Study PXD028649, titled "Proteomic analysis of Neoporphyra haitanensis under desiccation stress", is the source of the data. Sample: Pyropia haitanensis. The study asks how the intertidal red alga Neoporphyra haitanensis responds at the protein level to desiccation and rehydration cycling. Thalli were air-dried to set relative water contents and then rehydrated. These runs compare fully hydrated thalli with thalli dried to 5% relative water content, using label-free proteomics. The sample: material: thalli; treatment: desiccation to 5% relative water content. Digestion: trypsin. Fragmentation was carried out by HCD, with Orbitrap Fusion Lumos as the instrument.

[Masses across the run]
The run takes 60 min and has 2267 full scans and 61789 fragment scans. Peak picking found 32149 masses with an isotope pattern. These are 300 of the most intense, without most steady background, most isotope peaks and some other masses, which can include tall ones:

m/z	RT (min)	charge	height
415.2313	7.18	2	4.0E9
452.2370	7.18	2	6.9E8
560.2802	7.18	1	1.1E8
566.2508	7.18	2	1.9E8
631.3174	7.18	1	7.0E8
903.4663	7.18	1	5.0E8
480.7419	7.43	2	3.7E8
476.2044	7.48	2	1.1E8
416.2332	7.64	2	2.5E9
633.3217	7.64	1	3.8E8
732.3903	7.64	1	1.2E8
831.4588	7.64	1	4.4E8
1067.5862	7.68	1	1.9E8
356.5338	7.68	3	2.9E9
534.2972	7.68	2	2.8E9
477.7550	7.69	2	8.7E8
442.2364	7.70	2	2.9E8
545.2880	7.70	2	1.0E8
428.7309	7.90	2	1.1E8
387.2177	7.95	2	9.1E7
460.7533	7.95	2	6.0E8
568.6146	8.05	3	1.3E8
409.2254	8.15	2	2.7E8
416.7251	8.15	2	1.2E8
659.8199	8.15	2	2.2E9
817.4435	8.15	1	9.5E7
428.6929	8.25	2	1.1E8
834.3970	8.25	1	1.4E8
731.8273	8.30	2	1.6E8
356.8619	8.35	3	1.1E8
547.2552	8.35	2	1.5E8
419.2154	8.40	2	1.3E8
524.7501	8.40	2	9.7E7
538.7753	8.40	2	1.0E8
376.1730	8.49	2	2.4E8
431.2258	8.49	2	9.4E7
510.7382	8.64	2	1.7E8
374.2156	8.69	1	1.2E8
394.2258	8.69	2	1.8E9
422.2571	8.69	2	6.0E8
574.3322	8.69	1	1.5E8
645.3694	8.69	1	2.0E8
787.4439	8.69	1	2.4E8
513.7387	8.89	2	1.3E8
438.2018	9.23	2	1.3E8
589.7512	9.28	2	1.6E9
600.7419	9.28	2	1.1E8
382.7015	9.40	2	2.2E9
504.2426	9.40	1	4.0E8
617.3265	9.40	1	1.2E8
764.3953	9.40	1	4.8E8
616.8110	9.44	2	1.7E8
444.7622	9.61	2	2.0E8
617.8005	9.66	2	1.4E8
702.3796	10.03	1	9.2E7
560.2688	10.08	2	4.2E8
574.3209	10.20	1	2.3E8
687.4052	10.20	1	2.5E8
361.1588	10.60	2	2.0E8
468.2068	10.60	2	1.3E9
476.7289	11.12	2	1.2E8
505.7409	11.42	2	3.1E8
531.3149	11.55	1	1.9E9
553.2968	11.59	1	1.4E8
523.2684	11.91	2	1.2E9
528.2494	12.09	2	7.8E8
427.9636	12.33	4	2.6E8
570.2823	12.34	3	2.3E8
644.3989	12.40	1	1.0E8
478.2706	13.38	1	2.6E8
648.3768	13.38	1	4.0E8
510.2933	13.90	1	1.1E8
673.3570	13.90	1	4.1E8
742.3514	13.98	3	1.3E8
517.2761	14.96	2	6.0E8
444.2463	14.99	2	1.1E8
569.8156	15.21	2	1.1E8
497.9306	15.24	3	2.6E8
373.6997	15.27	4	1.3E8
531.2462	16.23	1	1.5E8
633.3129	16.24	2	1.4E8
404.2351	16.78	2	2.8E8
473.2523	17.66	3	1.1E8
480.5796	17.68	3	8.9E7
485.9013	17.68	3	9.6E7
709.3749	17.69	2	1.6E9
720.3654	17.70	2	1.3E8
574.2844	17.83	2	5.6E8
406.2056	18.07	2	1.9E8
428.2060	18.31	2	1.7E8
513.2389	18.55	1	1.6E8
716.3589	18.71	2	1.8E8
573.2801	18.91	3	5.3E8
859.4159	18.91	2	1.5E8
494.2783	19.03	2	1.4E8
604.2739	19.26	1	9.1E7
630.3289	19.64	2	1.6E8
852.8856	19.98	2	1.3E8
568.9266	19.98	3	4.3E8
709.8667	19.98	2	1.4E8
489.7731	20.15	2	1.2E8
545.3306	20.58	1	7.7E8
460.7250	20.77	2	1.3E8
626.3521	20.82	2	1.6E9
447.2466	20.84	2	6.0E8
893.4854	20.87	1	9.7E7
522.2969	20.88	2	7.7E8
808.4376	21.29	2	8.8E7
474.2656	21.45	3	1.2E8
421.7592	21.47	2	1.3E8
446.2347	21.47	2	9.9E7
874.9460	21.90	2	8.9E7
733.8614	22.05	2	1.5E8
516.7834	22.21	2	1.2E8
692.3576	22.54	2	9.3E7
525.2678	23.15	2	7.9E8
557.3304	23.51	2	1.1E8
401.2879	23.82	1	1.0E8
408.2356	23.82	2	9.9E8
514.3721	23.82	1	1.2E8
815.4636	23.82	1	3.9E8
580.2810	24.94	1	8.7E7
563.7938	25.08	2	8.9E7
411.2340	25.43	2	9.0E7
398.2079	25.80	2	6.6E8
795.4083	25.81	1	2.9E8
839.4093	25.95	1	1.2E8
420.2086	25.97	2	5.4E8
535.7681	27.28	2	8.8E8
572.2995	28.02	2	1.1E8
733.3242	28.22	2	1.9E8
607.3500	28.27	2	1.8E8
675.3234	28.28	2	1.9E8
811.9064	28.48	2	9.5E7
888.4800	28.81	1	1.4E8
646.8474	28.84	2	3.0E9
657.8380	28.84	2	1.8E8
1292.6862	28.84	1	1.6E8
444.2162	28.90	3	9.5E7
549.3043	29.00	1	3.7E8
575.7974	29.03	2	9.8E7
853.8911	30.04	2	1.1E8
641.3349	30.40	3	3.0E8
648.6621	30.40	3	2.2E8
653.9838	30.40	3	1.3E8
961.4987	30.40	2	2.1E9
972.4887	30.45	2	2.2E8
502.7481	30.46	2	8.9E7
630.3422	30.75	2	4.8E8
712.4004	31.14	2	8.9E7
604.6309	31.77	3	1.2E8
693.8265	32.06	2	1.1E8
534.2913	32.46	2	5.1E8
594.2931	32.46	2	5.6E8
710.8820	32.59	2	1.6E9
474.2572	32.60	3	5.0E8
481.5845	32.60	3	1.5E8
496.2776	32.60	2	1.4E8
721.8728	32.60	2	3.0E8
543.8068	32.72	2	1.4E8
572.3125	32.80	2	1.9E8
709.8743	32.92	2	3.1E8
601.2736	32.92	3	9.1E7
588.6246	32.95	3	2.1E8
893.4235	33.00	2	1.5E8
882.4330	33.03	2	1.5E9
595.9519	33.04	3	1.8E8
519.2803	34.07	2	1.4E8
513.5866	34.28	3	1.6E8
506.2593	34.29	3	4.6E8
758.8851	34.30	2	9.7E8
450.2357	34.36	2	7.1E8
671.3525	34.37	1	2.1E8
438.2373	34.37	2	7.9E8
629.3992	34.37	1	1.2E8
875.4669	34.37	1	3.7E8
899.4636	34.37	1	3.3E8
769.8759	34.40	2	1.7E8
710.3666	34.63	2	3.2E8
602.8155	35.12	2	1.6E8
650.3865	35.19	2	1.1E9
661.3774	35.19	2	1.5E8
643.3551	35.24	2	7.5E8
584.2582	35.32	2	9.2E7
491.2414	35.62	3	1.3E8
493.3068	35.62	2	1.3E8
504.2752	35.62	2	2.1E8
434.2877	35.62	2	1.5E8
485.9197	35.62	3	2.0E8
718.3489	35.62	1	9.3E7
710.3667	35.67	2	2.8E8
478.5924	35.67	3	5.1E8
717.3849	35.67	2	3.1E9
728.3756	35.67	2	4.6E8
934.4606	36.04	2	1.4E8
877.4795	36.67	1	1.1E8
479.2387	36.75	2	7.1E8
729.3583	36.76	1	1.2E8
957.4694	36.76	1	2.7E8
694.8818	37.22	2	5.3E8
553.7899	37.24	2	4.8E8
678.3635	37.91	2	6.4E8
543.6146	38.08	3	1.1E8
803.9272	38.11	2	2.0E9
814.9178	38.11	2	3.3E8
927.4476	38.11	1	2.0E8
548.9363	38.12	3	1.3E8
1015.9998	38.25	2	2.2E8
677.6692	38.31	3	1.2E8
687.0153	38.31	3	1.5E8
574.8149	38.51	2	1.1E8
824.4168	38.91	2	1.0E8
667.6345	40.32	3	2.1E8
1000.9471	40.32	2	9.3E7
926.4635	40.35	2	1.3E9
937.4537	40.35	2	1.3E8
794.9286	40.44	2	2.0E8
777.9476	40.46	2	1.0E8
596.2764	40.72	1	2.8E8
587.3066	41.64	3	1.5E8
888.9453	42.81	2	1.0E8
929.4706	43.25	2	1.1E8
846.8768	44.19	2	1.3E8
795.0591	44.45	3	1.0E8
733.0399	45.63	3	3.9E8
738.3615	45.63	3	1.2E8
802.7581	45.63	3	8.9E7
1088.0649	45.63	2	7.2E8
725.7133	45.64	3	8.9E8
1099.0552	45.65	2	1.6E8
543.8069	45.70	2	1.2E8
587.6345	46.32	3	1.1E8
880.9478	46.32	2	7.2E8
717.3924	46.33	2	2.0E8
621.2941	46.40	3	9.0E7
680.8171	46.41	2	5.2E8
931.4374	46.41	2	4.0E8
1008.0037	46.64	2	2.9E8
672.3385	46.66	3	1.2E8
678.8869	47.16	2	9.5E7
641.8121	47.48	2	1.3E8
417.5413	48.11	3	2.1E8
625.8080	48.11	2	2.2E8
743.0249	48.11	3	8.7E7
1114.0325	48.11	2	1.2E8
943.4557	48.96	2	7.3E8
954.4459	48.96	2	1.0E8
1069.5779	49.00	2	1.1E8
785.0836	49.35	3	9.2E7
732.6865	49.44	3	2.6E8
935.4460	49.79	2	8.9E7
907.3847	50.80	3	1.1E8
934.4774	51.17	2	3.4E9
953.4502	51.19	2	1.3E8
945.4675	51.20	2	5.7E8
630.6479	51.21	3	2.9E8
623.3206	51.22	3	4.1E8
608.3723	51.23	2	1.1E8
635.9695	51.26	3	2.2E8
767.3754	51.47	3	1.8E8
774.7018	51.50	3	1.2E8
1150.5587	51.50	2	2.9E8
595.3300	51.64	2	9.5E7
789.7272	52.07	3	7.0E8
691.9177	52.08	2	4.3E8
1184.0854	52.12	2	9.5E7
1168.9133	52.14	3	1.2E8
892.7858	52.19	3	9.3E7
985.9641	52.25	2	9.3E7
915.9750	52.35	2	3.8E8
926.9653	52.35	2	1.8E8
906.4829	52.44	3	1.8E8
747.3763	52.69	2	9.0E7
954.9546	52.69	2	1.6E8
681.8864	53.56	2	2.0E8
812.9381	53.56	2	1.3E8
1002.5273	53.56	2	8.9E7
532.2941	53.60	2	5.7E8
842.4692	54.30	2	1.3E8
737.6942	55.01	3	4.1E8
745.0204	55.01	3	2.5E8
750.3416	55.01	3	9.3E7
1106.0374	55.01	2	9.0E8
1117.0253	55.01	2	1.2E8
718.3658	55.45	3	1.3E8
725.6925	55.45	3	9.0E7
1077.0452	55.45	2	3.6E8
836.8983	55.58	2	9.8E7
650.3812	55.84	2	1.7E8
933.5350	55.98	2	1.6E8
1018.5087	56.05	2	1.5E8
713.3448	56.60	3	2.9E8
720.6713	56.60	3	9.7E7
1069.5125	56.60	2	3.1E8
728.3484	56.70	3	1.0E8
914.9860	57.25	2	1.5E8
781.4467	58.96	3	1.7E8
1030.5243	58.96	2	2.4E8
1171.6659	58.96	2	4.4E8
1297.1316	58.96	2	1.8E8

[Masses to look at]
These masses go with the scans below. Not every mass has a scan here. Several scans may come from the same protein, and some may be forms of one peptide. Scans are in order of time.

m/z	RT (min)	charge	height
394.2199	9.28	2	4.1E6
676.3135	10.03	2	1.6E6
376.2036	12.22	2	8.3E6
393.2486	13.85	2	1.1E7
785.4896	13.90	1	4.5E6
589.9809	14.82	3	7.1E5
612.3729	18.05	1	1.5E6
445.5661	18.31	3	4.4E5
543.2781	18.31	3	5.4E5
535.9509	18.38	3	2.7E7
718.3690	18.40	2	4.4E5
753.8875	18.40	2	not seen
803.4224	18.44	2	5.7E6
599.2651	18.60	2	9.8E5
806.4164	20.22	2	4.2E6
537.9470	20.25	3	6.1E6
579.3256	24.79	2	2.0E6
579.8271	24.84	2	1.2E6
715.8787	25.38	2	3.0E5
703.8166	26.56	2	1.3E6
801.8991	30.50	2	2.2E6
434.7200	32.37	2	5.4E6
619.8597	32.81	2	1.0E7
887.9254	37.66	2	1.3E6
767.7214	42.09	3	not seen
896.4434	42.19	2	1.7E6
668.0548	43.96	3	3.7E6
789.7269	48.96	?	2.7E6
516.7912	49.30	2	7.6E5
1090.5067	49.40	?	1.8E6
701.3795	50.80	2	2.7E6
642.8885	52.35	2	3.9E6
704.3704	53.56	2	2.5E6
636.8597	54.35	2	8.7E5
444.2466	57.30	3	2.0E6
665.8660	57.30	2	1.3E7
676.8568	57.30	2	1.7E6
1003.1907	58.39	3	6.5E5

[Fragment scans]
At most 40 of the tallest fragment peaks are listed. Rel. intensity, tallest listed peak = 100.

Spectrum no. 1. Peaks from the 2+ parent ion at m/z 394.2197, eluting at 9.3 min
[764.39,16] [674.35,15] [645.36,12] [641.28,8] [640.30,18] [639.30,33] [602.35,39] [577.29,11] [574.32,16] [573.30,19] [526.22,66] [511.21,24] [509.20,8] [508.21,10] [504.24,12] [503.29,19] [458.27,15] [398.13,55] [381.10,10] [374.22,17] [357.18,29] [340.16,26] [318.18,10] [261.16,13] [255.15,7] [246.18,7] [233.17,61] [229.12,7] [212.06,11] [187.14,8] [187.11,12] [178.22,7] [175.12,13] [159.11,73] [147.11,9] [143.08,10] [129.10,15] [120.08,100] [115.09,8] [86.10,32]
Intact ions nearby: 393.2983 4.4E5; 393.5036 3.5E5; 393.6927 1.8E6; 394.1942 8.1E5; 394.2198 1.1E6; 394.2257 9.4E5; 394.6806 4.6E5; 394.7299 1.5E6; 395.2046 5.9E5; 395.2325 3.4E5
Candidate peptides:
#1 LTDVSPR | 85%
Ions assigned:
175.12 → y1
458.27 → y4
573.30 → y5
674.35 → y6
255.15 → y2-NH3
187.14 → a2
86.10 → Imm-L/I

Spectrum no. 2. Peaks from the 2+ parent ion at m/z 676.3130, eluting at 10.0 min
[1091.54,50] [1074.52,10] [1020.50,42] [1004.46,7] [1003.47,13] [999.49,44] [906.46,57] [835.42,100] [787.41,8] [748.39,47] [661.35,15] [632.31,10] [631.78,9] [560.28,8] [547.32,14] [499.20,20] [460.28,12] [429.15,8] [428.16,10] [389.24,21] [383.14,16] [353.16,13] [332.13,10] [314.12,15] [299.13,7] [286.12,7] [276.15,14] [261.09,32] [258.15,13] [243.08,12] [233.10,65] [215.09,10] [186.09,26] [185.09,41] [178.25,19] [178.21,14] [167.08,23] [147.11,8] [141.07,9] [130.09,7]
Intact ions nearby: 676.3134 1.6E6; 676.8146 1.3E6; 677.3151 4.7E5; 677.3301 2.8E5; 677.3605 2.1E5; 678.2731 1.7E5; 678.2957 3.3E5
Candidate peptides:
#1 EMANASSNSALEK | 99%
Ions assigned:
147.11 → y1
276.15 → y2
389.24 → y3
460.28 → y4
547.32 → y5
661.35 → y6
748.39 → y7
835.42 → y8
906.46 → y9
1020.50 → y10
1091.54 → y11
261.09 → b2
332.13 → b3
130.09 → y1-NH3
258.15 → y2-H2O
1003.47 → y10-NH3
1074.52 → y11-NH3
243.08 → b2-H2O
314.12 → b3-H2O
428.16 → b4-H2O
429.15 → b4-NH3
499.20 → b5-H2O
233.10 → a2
186.09 → int AN

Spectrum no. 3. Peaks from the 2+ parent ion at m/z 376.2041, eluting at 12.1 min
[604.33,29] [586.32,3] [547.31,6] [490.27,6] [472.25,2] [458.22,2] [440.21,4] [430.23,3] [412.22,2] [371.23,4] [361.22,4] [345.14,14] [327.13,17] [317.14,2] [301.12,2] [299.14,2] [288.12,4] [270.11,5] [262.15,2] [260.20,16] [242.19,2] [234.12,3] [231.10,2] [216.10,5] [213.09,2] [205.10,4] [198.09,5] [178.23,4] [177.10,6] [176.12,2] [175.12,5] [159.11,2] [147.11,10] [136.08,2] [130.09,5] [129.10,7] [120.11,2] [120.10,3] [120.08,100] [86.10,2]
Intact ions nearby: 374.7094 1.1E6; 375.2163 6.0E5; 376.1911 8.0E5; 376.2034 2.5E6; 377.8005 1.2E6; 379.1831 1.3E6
Candidate peptides:
#1 FGGTEIK | 90%
Ions assigned:
147.11 → y1
260.20 → y2
547.31 → y5
604.33 → y6
205.10 → b2
129.10 → y1-H2O
130.09 → y1-NH3
242.19 → y2-H2O
371.23 → y3-H2O
586.32 → y6-H2O
177.10 → a2
234.12 → a3
198.09 → int GGT-H2O
213.09 → int TE-H2O
216.10 → int GGT
231.10 → int TE
270.11 → int GTE-H2O
288.12 → int GTE
345.14 → int GGTE
86.10 → Imm-L/I
120.08 → Imm-F

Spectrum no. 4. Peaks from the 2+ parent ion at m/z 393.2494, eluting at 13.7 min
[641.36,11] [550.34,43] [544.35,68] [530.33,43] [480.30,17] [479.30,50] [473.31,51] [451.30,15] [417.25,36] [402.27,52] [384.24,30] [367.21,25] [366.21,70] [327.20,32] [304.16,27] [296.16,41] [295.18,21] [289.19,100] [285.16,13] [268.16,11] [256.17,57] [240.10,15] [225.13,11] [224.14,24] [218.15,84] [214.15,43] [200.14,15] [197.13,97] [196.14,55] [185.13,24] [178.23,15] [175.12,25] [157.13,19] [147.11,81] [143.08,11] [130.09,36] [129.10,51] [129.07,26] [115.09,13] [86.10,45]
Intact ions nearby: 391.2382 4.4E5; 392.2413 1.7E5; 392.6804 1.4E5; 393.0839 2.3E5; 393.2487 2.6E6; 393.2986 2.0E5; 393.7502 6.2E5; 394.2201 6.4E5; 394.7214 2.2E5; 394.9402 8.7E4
Candidate peptides:
#1 QLAAIAAK | 99%
Ions assigned:
147.11 → y1
218.15 → y2
289.19 → y3
402.27 → y4
473.31 → y5
544.35 → y6
129.10 → y1-H2O
130.09 → y1-NH3
200.14 → y2-H2O
224.14 → b2-H2O
225.13 → b2-NH3
295.18 → b3-H2O
296.16 → b3-NH3
366.21 → b4-H2O
479.30 → b5-H2O
550.34 → b6-H2O
214.15 → a2
384.24 → p-H2O++
115.09 → int AA-CO
143.08 → int AA
157.13 → int LA-CO
185.13 → int LA
256.17 → int LAA
327.20 → int AAIA
86.10 → Imm-L/I

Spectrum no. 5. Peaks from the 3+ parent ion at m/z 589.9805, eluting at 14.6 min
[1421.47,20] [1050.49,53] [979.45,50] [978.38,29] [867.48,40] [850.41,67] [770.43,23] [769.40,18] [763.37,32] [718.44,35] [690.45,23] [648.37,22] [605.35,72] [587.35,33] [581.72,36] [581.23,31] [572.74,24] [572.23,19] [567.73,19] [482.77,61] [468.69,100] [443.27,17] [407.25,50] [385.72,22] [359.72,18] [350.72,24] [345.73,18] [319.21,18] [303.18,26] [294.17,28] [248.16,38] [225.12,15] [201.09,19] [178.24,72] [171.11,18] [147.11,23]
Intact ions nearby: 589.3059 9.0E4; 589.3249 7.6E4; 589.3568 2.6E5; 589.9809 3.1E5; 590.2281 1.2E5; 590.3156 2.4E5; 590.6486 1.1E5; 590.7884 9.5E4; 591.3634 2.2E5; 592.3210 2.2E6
Candidate peptides:
#1 RHIPTIAESDETVATK | 99%
Ions assigned:
147.11 → y1
248.16 → y2
648.37 → y6
763.37 → y7
850.41 → y8
979.45 → y9
1050.49 → y10
294.17 → b2
407.25 → b3
605.35 → b5
303.18 → b5++
718.44 → b6
359.72 → b6++
587.35 → b5-H2O
350.72 → b6-H2O++
171.11 → int VA
201.09 → int AE

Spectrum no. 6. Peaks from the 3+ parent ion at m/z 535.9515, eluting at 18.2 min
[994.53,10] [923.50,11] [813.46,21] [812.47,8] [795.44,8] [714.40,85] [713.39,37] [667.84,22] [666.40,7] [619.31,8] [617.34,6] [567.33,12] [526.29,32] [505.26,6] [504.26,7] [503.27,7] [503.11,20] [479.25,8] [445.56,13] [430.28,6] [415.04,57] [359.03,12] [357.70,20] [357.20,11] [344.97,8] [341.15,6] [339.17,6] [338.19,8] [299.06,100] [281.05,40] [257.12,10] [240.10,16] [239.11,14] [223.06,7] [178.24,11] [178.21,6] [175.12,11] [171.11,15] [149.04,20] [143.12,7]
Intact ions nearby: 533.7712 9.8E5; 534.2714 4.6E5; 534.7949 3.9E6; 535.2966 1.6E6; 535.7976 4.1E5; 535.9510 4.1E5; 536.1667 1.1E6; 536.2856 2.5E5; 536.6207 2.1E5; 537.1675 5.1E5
Candidate peptides:
#1 VATPDQAQEVHAALR | 99%
Ions assigned:
175.12 → y1
430.28 → y4
567.33 → y5
666.40 → y6
795.44 → y7
923.50 → y8
994.53 → y9
619.31 → y11++
667.84 → y12++
445.56 → y12+++
479.25 → y13+++
171.11 → b2
143.12 → a2

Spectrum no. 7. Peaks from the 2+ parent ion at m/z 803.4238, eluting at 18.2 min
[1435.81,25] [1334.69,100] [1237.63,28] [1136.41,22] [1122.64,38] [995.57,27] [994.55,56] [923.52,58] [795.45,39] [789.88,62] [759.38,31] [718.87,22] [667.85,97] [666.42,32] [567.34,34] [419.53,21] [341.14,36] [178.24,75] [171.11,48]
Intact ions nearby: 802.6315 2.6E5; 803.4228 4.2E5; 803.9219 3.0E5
The same neutral mass as scan 6, in a different charge state and at about the same time. The peaks in common include scan 6's b2, y5, y7, y8, y9 and y12++.
Candidate peptides:
#1 VATPDQAQEVHAALR | 99%
Ions assigned:
567.34 → y5
795.45 → y7
923.52 → y8
994.55 → y9
1237.63 → y11
1334.69 → y12
667.85 → y12++
171.11 → b2

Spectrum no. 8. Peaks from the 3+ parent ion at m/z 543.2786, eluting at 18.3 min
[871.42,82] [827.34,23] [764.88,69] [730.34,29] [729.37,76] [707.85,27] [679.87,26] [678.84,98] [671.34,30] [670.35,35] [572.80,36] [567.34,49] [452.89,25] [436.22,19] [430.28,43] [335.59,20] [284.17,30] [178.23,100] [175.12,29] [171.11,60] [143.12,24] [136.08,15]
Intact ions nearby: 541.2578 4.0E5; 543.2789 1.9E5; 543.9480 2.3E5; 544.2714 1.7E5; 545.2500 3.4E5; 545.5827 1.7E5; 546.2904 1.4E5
Against scan 7, the neutral mass is about 21.98 Da heavier. Shared peaks include scan 7's b2 and y5. Shifted by that mass, divided by the ion's charge: that scan's y12++ to 678.84.
Candidate peptides:
#1 VATPDQAQEVHAALR and a sodium ion in place of a proton (+21.982 Da), position not fixed by the fragments | 90%
Ions assigned:
175.12 → y1
430.28 → y4
567.34 → y5
284.17 → y5++
572.80 → y10++
678.84 → y12++
729.37 → y13++
764.88 → y14++
171.11 → b2
143.12 → a2

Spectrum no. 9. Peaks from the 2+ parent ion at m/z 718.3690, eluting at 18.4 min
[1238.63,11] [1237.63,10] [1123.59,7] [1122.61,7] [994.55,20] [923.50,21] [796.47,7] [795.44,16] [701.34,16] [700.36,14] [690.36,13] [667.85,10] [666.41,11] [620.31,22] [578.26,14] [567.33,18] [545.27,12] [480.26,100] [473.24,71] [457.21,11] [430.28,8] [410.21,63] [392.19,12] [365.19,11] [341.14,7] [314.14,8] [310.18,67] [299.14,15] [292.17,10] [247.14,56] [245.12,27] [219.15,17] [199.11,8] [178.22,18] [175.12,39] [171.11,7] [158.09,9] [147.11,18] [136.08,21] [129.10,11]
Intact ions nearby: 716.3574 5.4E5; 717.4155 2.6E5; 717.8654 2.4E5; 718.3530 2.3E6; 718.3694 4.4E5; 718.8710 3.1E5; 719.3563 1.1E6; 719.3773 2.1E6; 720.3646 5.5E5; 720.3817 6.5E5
Relative to scan 6, the neutral mass is about 170.11 Da lighter. Recurring here: that scan's y1, y4, y5, y6, y7, y8, y9 and y12++.
Candidate peptides:
#1 TPDQAQEVHAALR | 99%
Ions assigned:
175.12 → y1
430.28 → y4
567.33 → y5
666.41 → y6
795.44 → y7
923.50 → y8
994.55 → y9
1122.61 → y10
1237.63 → y11
667.85 → y12++
199.11 → b2
314.14 → b3
158.09 → y1-NH3
171.11 → a2
341.14 → int PDQ
1238.63 → y11 iso1

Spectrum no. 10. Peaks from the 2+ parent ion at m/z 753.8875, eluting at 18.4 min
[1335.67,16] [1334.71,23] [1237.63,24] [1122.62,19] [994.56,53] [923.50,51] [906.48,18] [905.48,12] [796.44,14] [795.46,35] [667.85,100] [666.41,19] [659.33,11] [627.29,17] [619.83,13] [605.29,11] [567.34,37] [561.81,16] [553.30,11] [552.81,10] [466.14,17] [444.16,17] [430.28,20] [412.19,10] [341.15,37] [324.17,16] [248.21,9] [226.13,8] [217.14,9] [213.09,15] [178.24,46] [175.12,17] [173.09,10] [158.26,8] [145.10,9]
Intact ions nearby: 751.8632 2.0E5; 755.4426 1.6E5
Against scan 9, this peptide measures about 71.04 Da heavier. Recurring here: that scan's y5, y6, y7, y8, y9, y10, y11 and y12++.
Candidate peptides:
#1 ATPDQAQEVHAALR | 99%
Ions assigned:
175.12 → y1
430.28 → y4
567.34 → y5
666.41 → y6
795.46 → y7
923.50 → y8
994.56 → y9
1122.62 → y10
561.81 → y10++
1237.63 → y11
1334.71 → y12
667.85 → y12++
173.09 → b2
905.48 → y8-H2O
906.48 → y8-NH3
552.81 → y10-H2O++
553.30 → y10-NH3++
659.33 → y12-NH3++
145.10 → a2
213.09 → int PD
341.15 → int PDQ

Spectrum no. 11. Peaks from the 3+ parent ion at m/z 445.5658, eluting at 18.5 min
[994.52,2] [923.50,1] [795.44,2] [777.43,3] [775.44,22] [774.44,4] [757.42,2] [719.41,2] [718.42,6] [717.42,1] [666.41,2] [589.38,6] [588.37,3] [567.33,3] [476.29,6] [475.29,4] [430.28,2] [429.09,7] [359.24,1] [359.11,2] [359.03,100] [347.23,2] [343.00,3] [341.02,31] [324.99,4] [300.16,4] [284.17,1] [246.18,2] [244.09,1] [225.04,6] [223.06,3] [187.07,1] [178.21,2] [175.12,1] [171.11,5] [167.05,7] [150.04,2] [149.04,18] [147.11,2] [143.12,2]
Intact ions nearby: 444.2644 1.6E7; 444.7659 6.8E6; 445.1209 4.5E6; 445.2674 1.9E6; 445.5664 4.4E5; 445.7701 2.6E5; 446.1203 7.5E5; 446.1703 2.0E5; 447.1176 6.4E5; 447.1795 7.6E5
Relative to scan 9, the neutral mass is about 101.05 Da lighter. Recurring here: scan 9's y1, y4, y5, y6, y7 and y8.
Candidate peptides:
#1 PDQAQEVHAALR | 90%
Ions assigned:
175.12 → y1
359.24 → y3
430.28 → y4
567.33 → y5
284.17 → y5++
666.41 → y6
795.44 → y7
923.50 → y8
994.52 → y9
777.43 → y7-H2O

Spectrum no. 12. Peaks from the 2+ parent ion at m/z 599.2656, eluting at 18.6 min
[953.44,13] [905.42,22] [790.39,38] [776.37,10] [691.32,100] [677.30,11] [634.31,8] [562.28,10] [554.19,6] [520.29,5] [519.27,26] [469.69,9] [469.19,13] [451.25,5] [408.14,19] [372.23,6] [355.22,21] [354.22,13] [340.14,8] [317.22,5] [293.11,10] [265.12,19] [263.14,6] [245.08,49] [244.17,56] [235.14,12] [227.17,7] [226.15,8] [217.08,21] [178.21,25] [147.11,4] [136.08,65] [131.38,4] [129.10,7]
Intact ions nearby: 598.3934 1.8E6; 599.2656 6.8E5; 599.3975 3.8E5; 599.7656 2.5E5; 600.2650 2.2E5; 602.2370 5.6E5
Candidate peptides:
#1 DEYVGDAAMAR | 99%
Ions assigned:
519.27 → y5
634.31 → y6
691.32 → y7
790.39 → y8
245.08 → b2
408.14 → b3
217.08 → a2
263.14 → int YV
265.12 → int EY-CO
293.11 → int EY
136.08 → Imm-Y

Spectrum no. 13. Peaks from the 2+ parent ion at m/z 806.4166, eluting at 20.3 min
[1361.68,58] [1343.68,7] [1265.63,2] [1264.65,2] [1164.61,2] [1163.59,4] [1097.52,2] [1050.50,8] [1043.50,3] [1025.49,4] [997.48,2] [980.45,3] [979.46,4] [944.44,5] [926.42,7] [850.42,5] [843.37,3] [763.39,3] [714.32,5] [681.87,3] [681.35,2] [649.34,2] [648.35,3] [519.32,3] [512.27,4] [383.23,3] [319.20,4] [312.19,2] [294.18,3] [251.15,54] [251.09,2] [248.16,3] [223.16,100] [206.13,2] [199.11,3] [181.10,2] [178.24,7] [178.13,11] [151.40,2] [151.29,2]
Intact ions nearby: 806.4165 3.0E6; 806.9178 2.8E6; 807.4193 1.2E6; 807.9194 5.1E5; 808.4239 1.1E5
Compared with scan 5, the neutral mass is about 156.10 Da lighter. The peaks in common include that scan's y2, y6, y8, y9 and y10. Shifted by that mass: that scan's b3 to 251.15 (b2 here).
Candidate peptides:
#1 HIPTIAESDETVATK | 99%
Ions assigned:
248.16 → y2
319.20 → y3
519.32 → y5
648.35 → y6
763.39 → y7
850.42 → y8
979.46 → y9
1050.50 → y10
1163.59 → y11
1264.65 → y12
1361.68 → y13
681.35 → y13++
251.15 → b2
1343.68 → y13-H2O
223.16 → a2
181.10 → int PT-H2O
199.11 → int PT
383.23 → int PTIA

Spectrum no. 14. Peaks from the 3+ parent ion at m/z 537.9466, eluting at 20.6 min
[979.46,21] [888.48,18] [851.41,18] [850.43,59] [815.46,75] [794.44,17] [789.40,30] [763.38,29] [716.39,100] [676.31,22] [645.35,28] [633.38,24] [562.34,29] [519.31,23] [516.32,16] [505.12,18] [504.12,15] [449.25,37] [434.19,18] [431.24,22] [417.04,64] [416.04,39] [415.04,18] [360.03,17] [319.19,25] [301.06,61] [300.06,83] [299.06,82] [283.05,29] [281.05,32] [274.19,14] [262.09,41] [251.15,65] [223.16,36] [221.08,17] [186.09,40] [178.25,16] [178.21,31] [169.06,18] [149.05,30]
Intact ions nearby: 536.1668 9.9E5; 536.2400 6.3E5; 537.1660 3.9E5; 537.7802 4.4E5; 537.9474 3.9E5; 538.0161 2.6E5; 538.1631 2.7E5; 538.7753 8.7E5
Same neutral mass as scan 13, in a different charge state and at about the same time. Shared peaks include scan 13's b2, y3, y7, y8 and y9.
Candidate peptides:
#1 HIPTIAESDETVATK | 99%
Ions assigned:
319.19 → y3
519.31 → y5
763.38 → y7
850.43 → y8
979.46 → y9
251.15 → b2
449.25 → b4
562.34 → b5
633.38 → b6
431.24 → b4-H2O
223.16 → a2

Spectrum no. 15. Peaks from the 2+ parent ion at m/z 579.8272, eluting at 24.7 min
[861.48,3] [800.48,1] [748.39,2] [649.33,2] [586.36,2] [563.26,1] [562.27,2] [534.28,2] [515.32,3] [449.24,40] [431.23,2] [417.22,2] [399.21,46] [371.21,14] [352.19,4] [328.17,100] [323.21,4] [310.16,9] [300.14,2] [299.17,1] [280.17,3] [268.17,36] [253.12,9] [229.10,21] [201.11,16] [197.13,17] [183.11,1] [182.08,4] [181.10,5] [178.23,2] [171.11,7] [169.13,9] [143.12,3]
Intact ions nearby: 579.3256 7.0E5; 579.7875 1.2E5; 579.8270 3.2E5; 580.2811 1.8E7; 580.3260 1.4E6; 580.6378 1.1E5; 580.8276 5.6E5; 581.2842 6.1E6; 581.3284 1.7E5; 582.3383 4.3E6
Candidate peptides:
#1 EVETLAPASIK picked at isotope +1 | 60%
Ions assigned:
515.32 → y5
586.36 → y6
800.48 → y8

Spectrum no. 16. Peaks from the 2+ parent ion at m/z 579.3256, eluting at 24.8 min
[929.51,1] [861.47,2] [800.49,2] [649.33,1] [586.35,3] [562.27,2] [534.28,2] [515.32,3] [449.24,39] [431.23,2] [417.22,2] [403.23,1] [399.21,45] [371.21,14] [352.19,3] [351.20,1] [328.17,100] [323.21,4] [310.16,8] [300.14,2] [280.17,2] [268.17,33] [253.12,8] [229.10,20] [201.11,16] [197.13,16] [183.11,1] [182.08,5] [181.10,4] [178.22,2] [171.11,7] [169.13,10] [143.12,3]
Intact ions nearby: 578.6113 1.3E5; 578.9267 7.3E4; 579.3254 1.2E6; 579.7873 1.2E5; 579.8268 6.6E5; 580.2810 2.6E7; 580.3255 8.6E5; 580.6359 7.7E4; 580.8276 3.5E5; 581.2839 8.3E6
Candidate peptides:
#1 EVETLAPASIK | 65%
Ions assigned:
515.32 → y5
586.35 → y6
800.49 → y8
929.51 → y9

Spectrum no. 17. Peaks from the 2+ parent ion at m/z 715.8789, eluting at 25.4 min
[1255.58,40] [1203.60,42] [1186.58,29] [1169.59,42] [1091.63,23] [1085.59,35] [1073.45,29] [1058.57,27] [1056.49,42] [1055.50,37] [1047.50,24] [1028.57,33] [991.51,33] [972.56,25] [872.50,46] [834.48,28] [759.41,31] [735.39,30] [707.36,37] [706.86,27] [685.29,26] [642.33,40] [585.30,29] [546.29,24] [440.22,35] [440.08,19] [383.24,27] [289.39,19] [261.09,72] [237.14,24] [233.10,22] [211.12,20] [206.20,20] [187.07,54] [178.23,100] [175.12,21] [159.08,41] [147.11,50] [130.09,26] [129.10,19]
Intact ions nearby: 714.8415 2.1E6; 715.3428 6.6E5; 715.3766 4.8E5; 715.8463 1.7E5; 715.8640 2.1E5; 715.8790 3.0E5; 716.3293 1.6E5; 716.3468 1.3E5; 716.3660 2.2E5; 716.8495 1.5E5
Candidate peptides:
#1 DAASGGVINVYHVK picked at isotope +1 | 99%
Ions assigned:
147.11 → y1
383.24 → y3
546.29 → y4
759.41 → y6
872.50 → y7
1028.57 → y9
1085.59 → y10
187.07 → b2
1047.50 → b11
642.33 → b13++
129.10 → y1-H2O
130.09 → y1-NH3
159.08 → a2
706.86 → p-NH3++
707.36 → p-NH3++ iso1

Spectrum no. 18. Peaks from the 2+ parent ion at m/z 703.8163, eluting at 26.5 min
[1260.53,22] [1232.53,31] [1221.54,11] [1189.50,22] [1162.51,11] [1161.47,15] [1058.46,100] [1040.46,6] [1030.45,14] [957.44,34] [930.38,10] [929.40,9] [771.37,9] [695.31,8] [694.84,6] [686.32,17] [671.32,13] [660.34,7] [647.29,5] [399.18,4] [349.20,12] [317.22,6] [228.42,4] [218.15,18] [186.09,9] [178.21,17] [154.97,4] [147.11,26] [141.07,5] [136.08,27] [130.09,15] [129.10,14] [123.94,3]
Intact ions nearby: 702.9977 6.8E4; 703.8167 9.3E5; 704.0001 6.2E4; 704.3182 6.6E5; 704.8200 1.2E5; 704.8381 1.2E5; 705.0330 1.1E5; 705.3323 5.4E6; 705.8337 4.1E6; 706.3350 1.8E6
Candidate peptides:
#1 GGAFTGELSAEM[+15.9949]AK + a sodium ion in place of a proton (+21.982 Da) (site open) | 30%
Ions assigned:
147.11 → y1
218.15 → y2
1221.54 → y11
186.09 → b3
1189.50 → b12
1260.53 → b13
129.10 → y1-H2O
130.09 → y1-NH3
1232.53 → a13
695.31 → p-NH3++

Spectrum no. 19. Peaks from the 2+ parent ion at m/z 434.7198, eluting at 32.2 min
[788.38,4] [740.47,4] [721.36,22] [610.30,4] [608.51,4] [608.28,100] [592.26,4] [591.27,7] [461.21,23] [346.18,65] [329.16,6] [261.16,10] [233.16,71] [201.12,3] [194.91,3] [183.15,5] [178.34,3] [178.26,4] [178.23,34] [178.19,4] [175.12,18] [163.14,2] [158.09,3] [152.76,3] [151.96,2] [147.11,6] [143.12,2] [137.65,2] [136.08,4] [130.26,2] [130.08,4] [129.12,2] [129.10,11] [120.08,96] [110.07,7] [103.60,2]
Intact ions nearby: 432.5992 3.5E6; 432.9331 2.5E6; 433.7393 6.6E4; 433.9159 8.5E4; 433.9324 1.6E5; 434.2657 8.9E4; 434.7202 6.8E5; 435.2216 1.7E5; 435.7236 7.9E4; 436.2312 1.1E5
Candidate peptides:
#1 FLFDGNR | 99%
Ions assigned:
175.12 → y1
346.18 → y3
461.21 → y4
608.28 → y5
721.36 → y6
261.16 → b2
158.09 → y1-NH3
329.16 → y3-NH3
233.16 → a2
120.08 → Imm-F

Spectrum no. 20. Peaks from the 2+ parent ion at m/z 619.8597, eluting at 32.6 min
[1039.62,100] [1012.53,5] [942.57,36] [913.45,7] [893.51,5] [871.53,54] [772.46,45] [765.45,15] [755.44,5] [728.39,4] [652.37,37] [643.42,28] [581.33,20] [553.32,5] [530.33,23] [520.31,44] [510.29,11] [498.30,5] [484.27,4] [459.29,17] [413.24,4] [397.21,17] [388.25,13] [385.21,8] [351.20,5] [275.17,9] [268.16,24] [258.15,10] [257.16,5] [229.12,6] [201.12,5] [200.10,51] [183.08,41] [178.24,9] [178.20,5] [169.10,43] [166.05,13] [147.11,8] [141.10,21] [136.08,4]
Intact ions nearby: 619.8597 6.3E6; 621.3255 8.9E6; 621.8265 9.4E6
Candidate peptides: unassigned

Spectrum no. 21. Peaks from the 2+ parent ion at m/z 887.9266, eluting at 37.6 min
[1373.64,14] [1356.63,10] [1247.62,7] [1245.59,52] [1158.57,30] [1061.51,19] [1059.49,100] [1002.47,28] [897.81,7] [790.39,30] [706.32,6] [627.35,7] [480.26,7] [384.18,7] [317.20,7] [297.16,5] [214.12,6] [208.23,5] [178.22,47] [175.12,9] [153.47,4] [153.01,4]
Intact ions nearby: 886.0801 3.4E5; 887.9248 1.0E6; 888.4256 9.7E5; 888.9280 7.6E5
Candidate peptides:
#1 GGVSTQSVGPDYFYAAR | 99%
Ions assigned:
175.12 → y1
317.20 → y3
480.26 → y4
790.39 → y6
1002.47 → y8
1059.49 → y9
1158.57 → y10
1245.59 → y11
1373.64 → y12
214.12 → b3
1356.63 → y12-NH3
384.18 → b5-H2O

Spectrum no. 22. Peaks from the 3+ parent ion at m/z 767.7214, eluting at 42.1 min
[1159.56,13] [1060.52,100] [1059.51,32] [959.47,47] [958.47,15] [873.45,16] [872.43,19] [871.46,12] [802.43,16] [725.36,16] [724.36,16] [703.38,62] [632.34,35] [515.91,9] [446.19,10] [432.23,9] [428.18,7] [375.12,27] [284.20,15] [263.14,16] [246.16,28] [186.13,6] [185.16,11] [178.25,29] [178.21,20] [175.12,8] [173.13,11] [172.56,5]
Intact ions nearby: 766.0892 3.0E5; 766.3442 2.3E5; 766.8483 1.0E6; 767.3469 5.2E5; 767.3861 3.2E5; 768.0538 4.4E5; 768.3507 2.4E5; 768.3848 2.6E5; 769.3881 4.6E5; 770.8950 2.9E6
Candidate peptides:
#1 GLGIQWIGWMVTYASDAAIAR, carrying a sodium ion in place of a proton (+21.982 Da) at an undetermined site | 40%
Ions assigned:
175.12 → y1
246.16 → y2
725.36 → y7
959.47 → y9
1060.52 → y10
1159.56 → y11
284.20 → int LGI

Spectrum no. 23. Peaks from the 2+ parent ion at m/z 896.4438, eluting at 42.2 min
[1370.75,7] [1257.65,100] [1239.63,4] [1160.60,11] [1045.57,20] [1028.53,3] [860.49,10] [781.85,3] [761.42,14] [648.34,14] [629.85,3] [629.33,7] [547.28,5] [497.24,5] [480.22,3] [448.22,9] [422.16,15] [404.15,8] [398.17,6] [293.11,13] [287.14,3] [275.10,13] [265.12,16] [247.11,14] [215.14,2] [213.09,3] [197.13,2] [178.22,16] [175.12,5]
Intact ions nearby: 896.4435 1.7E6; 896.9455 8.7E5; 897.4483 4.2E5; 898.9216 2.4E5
Candidate peptides:
#1 EYELPDGQVITVGSER | 99%
Ions assigned:
175.12 → y1
448.22 → y4
547.28 → y5
648.34 → y6
761.42 → y7
860.49 → y8
1045.57 → y10
1160.60 → y11
1257.65 → y12
629.33 → y12++
1370.75 → y13
293.11 → b2
422.16 → b3
287.14 → y2-NH3
1028.53 → y10-NH3
1239.63 → y12-H2O
275.10 → b2-H2O
404.15 → b3-H2O
265.12 → a2
213.09 → int PD
398.17 → int PDGQ
497.24 → int PDGQV

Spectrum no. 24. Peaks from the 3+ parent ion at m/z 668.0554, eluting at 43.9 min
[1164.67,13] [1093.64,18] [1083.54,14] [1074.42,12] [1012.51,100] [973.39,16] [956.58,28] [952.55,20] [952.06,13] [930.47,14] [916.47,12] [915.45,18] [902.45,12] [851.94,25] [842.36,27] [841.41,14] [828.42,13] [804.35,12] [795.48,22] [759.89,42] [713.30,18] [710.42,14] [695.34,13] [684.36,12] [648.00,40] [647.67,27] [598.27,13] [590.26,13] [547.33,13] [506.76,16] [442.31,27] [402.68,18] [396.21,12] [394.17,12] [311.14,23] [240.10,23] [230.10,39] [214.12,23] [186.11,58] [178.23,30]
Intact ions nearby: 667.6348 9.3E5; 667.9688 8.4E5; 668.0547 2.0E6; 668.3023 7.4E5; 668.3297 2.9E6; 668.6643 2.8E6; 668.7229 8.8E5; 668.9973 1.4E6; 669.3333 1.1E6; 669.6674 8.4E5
Candidate peptides:
#1 VGGAQAVAALAHGTATIAPVVK | 90%
Ions assigned:
442.31 → y4
956.58 → y10
1093.64 → y11
547.33 → y11++
1164.67 → y12
710.42 → y15++
795.48 → y17++
952.06 → y21++
214.12 → b3
Another precursor seems to contribute: GHYLNVTAATMEDMYER/3 at m/z 667.63, with y4 598.27, y5 713.30, y7 973.39, y8 1074.42

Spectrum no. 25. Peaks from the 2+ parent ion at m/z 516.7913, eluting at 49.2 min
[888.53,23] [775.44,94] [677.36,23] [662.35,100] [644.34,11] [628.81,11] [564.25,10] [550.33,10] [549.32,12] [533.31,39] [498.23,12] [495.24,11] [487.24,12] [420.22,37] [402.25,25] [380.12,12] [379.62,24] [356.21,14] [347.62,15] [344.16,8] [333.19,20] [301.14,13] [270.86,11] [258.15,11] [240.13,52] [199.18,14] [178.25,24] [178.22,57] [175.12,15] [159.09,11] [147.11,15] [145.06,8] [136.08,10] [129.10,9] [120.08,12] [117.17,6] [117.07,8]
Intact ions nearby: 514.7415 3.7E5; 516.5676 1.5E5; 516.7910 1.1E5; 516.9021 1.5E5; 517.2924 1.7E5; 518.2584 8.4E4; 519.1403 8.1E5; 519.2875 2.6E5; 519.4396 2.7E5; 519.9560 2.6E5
Candidate peptides:
#1 GSLLELSWK | 99%
Ions assigned:
147.11 → y1
333.19 → y2
420.22 → y3
533.31 → y4
662.35 → y5
775.44 → y6
888.53 → y7
145.06 → b2
258.15 → b3
644.34 → y5-H2O
240.13 → b3-H2O
117.07 → a2
159.09 → Imm-W

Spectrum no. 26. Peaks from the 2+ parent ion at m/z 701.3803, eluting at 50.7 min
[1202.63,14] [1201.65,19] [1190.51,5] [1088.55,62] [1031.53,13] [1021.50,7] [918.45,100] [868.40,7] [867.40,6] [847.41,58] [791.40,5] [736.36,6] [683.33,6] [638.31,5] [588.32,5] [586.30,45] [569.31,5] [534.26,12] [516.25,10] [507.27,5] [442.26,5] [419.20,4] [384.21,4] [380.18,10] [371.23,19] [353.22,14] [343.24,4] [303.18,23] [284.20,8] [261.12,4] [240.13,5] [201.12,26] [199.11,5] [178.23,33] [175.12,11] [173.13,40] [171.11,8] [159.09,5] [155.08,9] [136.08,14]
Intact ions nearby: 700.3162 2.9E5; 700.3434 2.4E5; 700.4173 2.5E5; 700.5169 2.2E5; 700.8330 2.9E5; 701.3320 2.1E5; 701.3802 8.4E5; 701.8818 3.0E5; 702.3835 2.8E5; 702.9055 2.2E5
Candidate peptides:
#1 SILGIAFNPADAGR | 99%
Ions assigned:
175.12 → y1
303.18 → y3
586.30 → y6
847.41 → y8
918.45 → y9
1031.53 → y10
1088.55 → y11
1201.65 → y12
201.12 → b2
371.23 → b4
507.27 → y10-H2O++
353.22 → b4-H2O
173.13 → a2
343.24 → a4
171.11 → int LG
284.20 → int ILG

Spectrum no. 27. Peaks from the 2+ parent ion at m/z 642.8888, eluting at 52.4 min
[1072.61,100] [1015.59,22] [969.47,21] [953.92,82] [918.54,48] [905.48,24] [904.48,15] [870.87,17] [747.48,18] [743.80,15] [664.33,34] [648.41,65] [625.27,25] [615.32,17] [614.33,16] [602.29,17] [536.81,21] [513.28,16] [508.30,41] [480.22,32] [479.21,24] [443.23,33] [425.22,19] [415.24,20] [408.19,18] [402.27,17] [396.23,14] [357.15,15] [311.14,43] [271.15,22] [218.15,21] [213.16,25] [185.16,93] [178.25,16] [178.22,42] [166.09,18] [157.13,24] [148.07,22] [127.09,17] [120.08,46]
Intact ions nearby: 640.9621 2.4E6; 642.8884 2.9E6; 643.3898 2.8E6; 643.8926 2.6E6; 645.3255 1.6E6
Candidate peptides:
#1 IVGPGNVFVALAK | 99%
Ions assigned:
218.15 → y2
402.27 → y4
648.41 → y6
747.48 → y7
918.54 → y9
1015.59 → y10
508.30 → y10++
1072.61 → y11
536.81 → y11++
213.16 → b2
185.16 → a2
614.33 → int PGNVFV
120.08 → Imm-F

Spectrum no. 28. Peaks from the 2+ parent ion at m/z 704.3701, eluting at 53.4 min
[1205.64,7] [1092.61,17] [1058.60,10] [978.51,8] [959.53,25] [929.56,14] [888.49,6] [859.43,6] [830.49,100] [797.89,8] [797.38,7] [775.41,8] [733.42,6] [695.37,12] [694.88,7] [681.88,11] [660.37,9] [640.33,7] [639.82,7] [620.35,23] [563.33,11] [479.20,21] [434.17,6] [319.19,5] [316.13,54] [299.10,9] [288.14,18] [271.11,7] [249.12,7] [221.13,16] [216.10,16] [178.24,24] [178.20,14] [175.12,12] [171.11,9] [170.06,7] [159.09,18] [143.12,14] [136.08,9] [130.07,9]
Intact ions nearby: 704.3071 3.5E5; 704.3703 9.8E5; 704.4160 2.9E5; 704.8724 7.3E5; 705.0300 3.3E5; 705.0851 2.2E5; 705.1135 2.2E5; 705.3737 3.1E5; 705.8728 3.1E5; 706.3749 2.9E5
Candidate peptides:
#1 WEYVPLGPFTAK | 99%
Ions assigned:
563.33 → y5
620.35 → y6
830.49 → y8
929.56 → y9
1092.61 → y10
316.13 → b2
479.20 → b3
288.14 → a2
695.37 → p-H2O++
249.12 → int FT
136.08 → Imm-Y
159.09 → Imm-W

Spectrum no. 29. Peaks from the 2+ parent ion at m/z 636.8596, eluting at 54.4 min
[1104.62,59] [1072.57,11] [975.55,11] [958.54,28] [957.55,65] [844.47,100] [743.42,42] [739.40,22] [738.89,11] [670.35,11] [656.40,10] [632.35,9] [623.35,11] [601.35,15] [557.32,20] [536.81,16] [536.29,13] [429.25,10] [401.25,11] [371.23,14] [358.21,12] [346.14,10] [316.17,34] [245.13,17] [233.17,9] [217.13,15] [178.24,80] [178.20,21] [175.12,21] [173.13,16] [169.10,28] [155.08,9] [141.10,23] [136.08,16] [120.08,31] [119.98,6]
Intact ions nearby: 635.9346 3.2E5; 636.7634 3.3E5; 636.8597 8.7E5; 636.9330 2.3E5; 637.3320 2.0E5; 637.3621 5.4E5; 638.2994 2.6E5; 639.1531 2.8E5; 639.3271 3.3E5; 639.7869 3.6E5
Candidate peptides:
#1 APFLTSVWPVR | 99%
Ions assigned:
175.12 → y1
371.23 → y3
557.32 → y4
656.40 → y5
743.42 → y6
844.47 → y7
957.55 → y8
1104.62 → y9
601.35 → y10++
169.10 → b2
316.17 → b3
429.25 → b4
141.10 → a2
217.13 → int PF-CO
245.13 → int PF
358.21 → int PFL
120.08 → Imm-F

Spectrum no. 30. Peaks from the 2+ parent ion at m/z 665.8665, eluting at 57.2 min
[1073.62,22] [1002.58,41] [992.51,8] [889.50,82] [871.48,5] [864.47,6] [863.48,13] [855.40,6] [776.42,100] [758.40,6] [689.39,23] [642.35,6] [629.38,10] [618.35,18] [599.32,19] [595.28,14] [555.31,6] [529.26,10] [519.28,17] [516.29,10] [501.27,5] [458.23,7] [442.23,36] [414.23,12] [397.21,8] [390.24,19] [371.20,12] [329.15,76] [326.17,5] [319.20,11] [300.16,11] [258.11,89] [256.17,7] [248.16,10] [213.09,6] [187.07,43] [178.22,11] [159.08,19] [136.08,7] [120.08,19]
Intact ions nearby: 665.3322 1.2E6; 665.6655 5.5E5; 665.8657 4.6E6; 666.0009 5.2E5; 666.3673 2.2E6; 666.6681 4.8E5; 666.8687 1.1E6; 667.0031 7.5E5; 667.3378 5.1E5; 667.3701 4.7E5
Candidate peptides:
#1 DAAALISAVEAATK | 99%
Ions assigned:
248.16 → y2
319.20 → y3
390.24 → y4
519.28 → y5
618.35 → y6
689.39 → y7
776.42 → y8
889.50 → y9
1002.58 → y10
1073.62 → y11
187.07 → b2
258.11 → b3
329.15 → b4
442.23 → b5
555.31 → b6
642.35 → b7
501.27 → y5-H2O
758.40 → y8-H2O
159.08 → a2
414.23 → a5
256.17 → int AAL
300.16 → int AVE
371.20 → int AVEA
Another precursor seems to contribute: THNLEPYFESFINNLR/3 at m/z 665.33, with y4 516.29, b5 595.28, y5 629.38, y7 863.48, y8 992.51

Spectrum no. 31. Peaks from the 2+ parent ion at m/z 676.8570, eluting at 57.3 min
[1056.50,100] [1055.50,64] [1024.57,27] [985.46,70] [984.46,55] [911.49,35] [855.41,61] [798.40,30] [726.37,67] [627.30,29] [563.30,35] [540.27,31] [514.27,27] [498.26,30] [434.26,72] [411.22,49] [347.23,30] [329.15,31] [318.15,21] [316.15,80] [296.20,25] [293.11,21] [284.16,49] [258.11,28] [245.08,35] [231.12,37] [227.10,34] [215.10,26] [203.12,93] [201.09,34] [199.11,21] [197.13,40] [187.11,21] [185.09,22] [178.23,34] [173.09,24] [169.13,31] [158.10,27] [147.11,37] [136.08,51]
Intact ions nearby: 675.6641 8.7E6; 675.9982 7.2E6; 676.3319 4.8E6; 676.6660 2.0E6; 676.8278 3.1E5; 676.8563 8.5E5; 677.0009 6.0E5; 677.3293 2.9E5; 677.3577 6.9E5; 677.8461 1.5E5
Candidate peptides:
#1 DAAALISAVEAATK with a sodium ion in place of a proton (+21.982 Da); the site is not settled | 40%
Ions assigned:
147.11 → y1
798.40 → y8
911.49 → y9
1024.57 → y10
258.11 → b3
329.15 → b4

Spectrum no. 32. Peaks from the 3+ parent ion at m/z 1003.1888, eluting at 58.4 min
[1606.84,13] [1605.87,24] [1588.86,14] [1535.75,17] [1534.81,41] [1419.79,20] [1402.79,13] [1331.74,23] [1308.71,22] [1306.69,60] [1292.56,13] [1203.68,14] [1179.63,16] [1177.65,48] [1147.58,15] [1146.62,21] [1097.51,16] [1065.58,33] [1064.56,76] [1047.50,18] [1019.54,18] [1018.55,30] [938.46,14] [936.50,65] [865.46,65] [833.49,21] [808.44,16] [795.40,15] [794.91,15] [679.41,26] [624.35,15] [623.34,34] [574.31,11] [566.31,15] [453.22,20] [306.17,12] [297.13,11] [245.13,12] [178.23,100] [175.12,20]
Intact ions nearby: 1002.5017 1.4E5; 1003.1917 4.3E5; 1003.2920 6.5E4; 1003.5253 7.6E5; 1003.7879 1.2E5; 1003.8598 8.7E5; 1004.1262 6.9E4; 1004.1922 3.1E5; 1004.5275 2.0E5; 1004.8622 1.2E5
Candidate peptides:
#1 IMIHQPLGGAQGQAADIEIQAGEILFMR | 99%
Ions assigned:
175.12 → y1
306.17 → y2
566.31 → y4
679.41 → y5
808.44 → y6
865.46 → y7
936.50 → y8
1064.56 → y9
1177.65 → y10
1306.69 → y11
1419.79 → y12
1534.81 → y13
1605.87 → y14
245.13 → b2
623.34 → b5
1018.55 → b10
1146.62 → b11
794.91 → b16++

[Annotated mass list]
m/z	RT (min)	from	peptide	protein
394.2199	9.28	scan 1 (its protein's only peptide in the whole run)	LTDVSPR	Uncharacterized protein (A0ACC3BT61) (rests on one peptide)
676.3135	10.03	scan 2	EMANASSNSALEK	Uncharacterized protein (A0ACC3C7A1)
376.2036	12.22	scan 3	FGGTEIK	Uncharacterized protein (A0ACC3BZM7)
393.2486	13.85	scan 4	QLAAIAAK	Uncharacterized protein (A0ACC3C4H2)
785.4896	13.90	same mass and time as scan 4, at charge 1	QLAAIAAK	Uncharacterized protein (A0ACC3C4H2)
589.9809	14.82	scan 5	RHIPTIAESDETVATK	Uncharacterized protein (A0ACC3C4H2)
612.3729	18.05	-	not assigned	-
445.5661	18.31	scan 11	PDQAQEVHAALR	Uncharacterized protein (A0ACC3C4H2)
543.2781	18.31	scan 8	VATPDQAQEVHAALR + a sodium ion in place of a proton (+21.982 Da) (site open)	Uncharacterized protein (A0ACC3C4H2)
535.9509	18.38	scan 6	VATPDQAQEVHAALR	Uncharacterized protein (A0ACC3C4H2)
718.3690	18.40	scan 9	TPDQAQEVHAALR	Uncharacterized protein (A0ACC3C4H2)
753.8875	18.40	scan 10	ATPDQAQEVHAALR	Uncharacterized protein (A0ACC3C4H2)
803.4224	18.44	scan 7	VATPDQAQEVHAALR	Uncharacterized protein (A0ACC3C4H2)
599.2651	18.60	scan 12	DEYVGDAAMAR	Uncharacterized protein (A0ACC3C7A1)
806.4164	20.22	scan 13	HIPTIAESDETVATK	Uncharacterized protein (A0ACC3C4H2)
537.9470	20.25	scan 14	HIPTIAESDETVATK	Uncharacterized protein (A0ACC3C4H2)
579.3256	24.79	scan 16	EVETLAPASIK (uncertain)	Uncharacterized protein (A0ACC3C7A1), if the peptide is right
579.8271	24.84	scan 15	EVETLAPASIK picked at isotope +1 (uncertain)	Uncharacterized protein (A0ACC3C7A1), if the peptide is right
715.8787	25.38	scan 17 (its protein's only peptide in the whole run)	DAASGGVINVYHVK picked at isotope +1	Uncharacterized protein (A0ACC3BY70) (rests on one peptide)
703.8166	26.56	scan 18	GGAFTGELSAEM[+15.9949]AK with a sodium ion in place of a proton (+21.982 Da); the site is not settled (only a guess)	Uncharacterized protein (A0ACC3C4H2), if the peptide is right
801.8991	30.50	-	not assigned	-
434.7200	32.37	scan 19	FLFDGNR	Uncharacterized protein (A0ACC3BXY6)
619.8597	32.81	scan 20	not assigned	-
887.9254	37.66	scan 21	GGVSTQSVGPDYFYAAR	Uncharacterized protein (A0ACC3BZW3)
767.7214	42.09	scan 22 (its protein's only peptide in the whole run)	GLGIQWIGWMVTYASDAAIAR with a sodium ion in place of a proton (+21.982 Da); the site is not settled (only a guess)	Uncharacterized protein (A0ACC3C9V8), if the peptide is right (rests on one peptide)
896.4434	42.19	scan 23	EYELPDGQVITVGSER	Uncharacterized protein (A0ACC3C7A1)
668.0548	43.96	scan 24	VGGAQAVAALAHGTATIAPVVK	Uncharacterized protein (A0ACC3BK11)
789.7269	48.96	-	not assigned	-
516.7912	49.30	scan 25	GSLLELSWK	Uncharacterized protein (A0ACC3C3V8)
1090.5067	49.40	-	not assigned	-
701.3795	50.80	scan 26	SILGIAFNPADAGR	Uncharacterized protein (A0ACC3BZW3)
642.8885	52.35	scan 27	IVGPGNVFVALAK	Uncharacterized protein (A0ACC3BK11)
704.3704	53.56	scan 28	WEYVPLGPFTAK	Uncharacterized protein (A0ACC3C3V8)
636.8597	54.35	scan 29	APFLTSVWPVR	Uncharacterized protein (A0ACC3BZW3)
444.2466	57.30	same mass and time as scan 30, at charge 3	DAAALISAVEAATK	Uncharacterized protein (A0ACC3C6G3)
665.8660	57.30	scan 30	DAAALISAVEAATK	Uncharacterized protein (A0ACC3C6G3)
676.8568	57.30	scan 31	DAAALISAVEAATK, carrying a sodium ion in place of a proton (+21.982 Da) at an undetermined site (only a guess)	Uncharacterized protein (A0ACC3C6G3), if the peptide is right
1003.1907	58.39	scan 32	IMIHQPLGGAQGQAADIEIQAGEILFMR	Uncharacterized protein (A0ACC3BZM7)

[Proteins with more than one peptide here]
- Scans 2, 12 and 23: 3 peptides of Uncharacterized protein (I4F81_008167, A0ACC3C7A1, Pyropia yezoensis). These scans cover residues 49-59 and 224-252 of its 373 residues. Scans 15 and 16 may belong here too.
- Scans 3 and 32: 2 peptides of Uncharacterized protein (I4F81_006046, A0ACC3BZM7, Pyropia yezoensis). These scans cover residues 111-138 and 434-440 of its 458 residues.
- Scans 4, 5, 6, 7, 8, 9, 10, 11, 13 and 14: 7 peptides of Uncharacterized protein (I4F81_007602, A0ACC3C4H2, Pyropia yezoensis). These scans cover residues 215-230, 264-271 and 293-307 of its 374 residues. Scan 18 may belong here too.
- Scans 21, 26 and 29: 3 peptides of Uncharacterized protein (I4F81_005970, A0ACC3BZW3, Pyropia yezoensis). These scans cover residues 1172-1185, 1510-1520 and 1593-1609 of its 1609 residues.
- Scans 24 and 27: 2 peptides of Uncharacterized protein (I4F81_000446, A0ACC3BK11, Pyropia yezoensis). These scans cover residues 209-243 of its 453 residues.
- Scans 25 and 28: 2 peptides of Uncharacterized protein (I4F81_006944, A0ACC3C3V8, Pyropia yezoensis). These scans cover residues 259-270 and 379-387 of its 437 residues.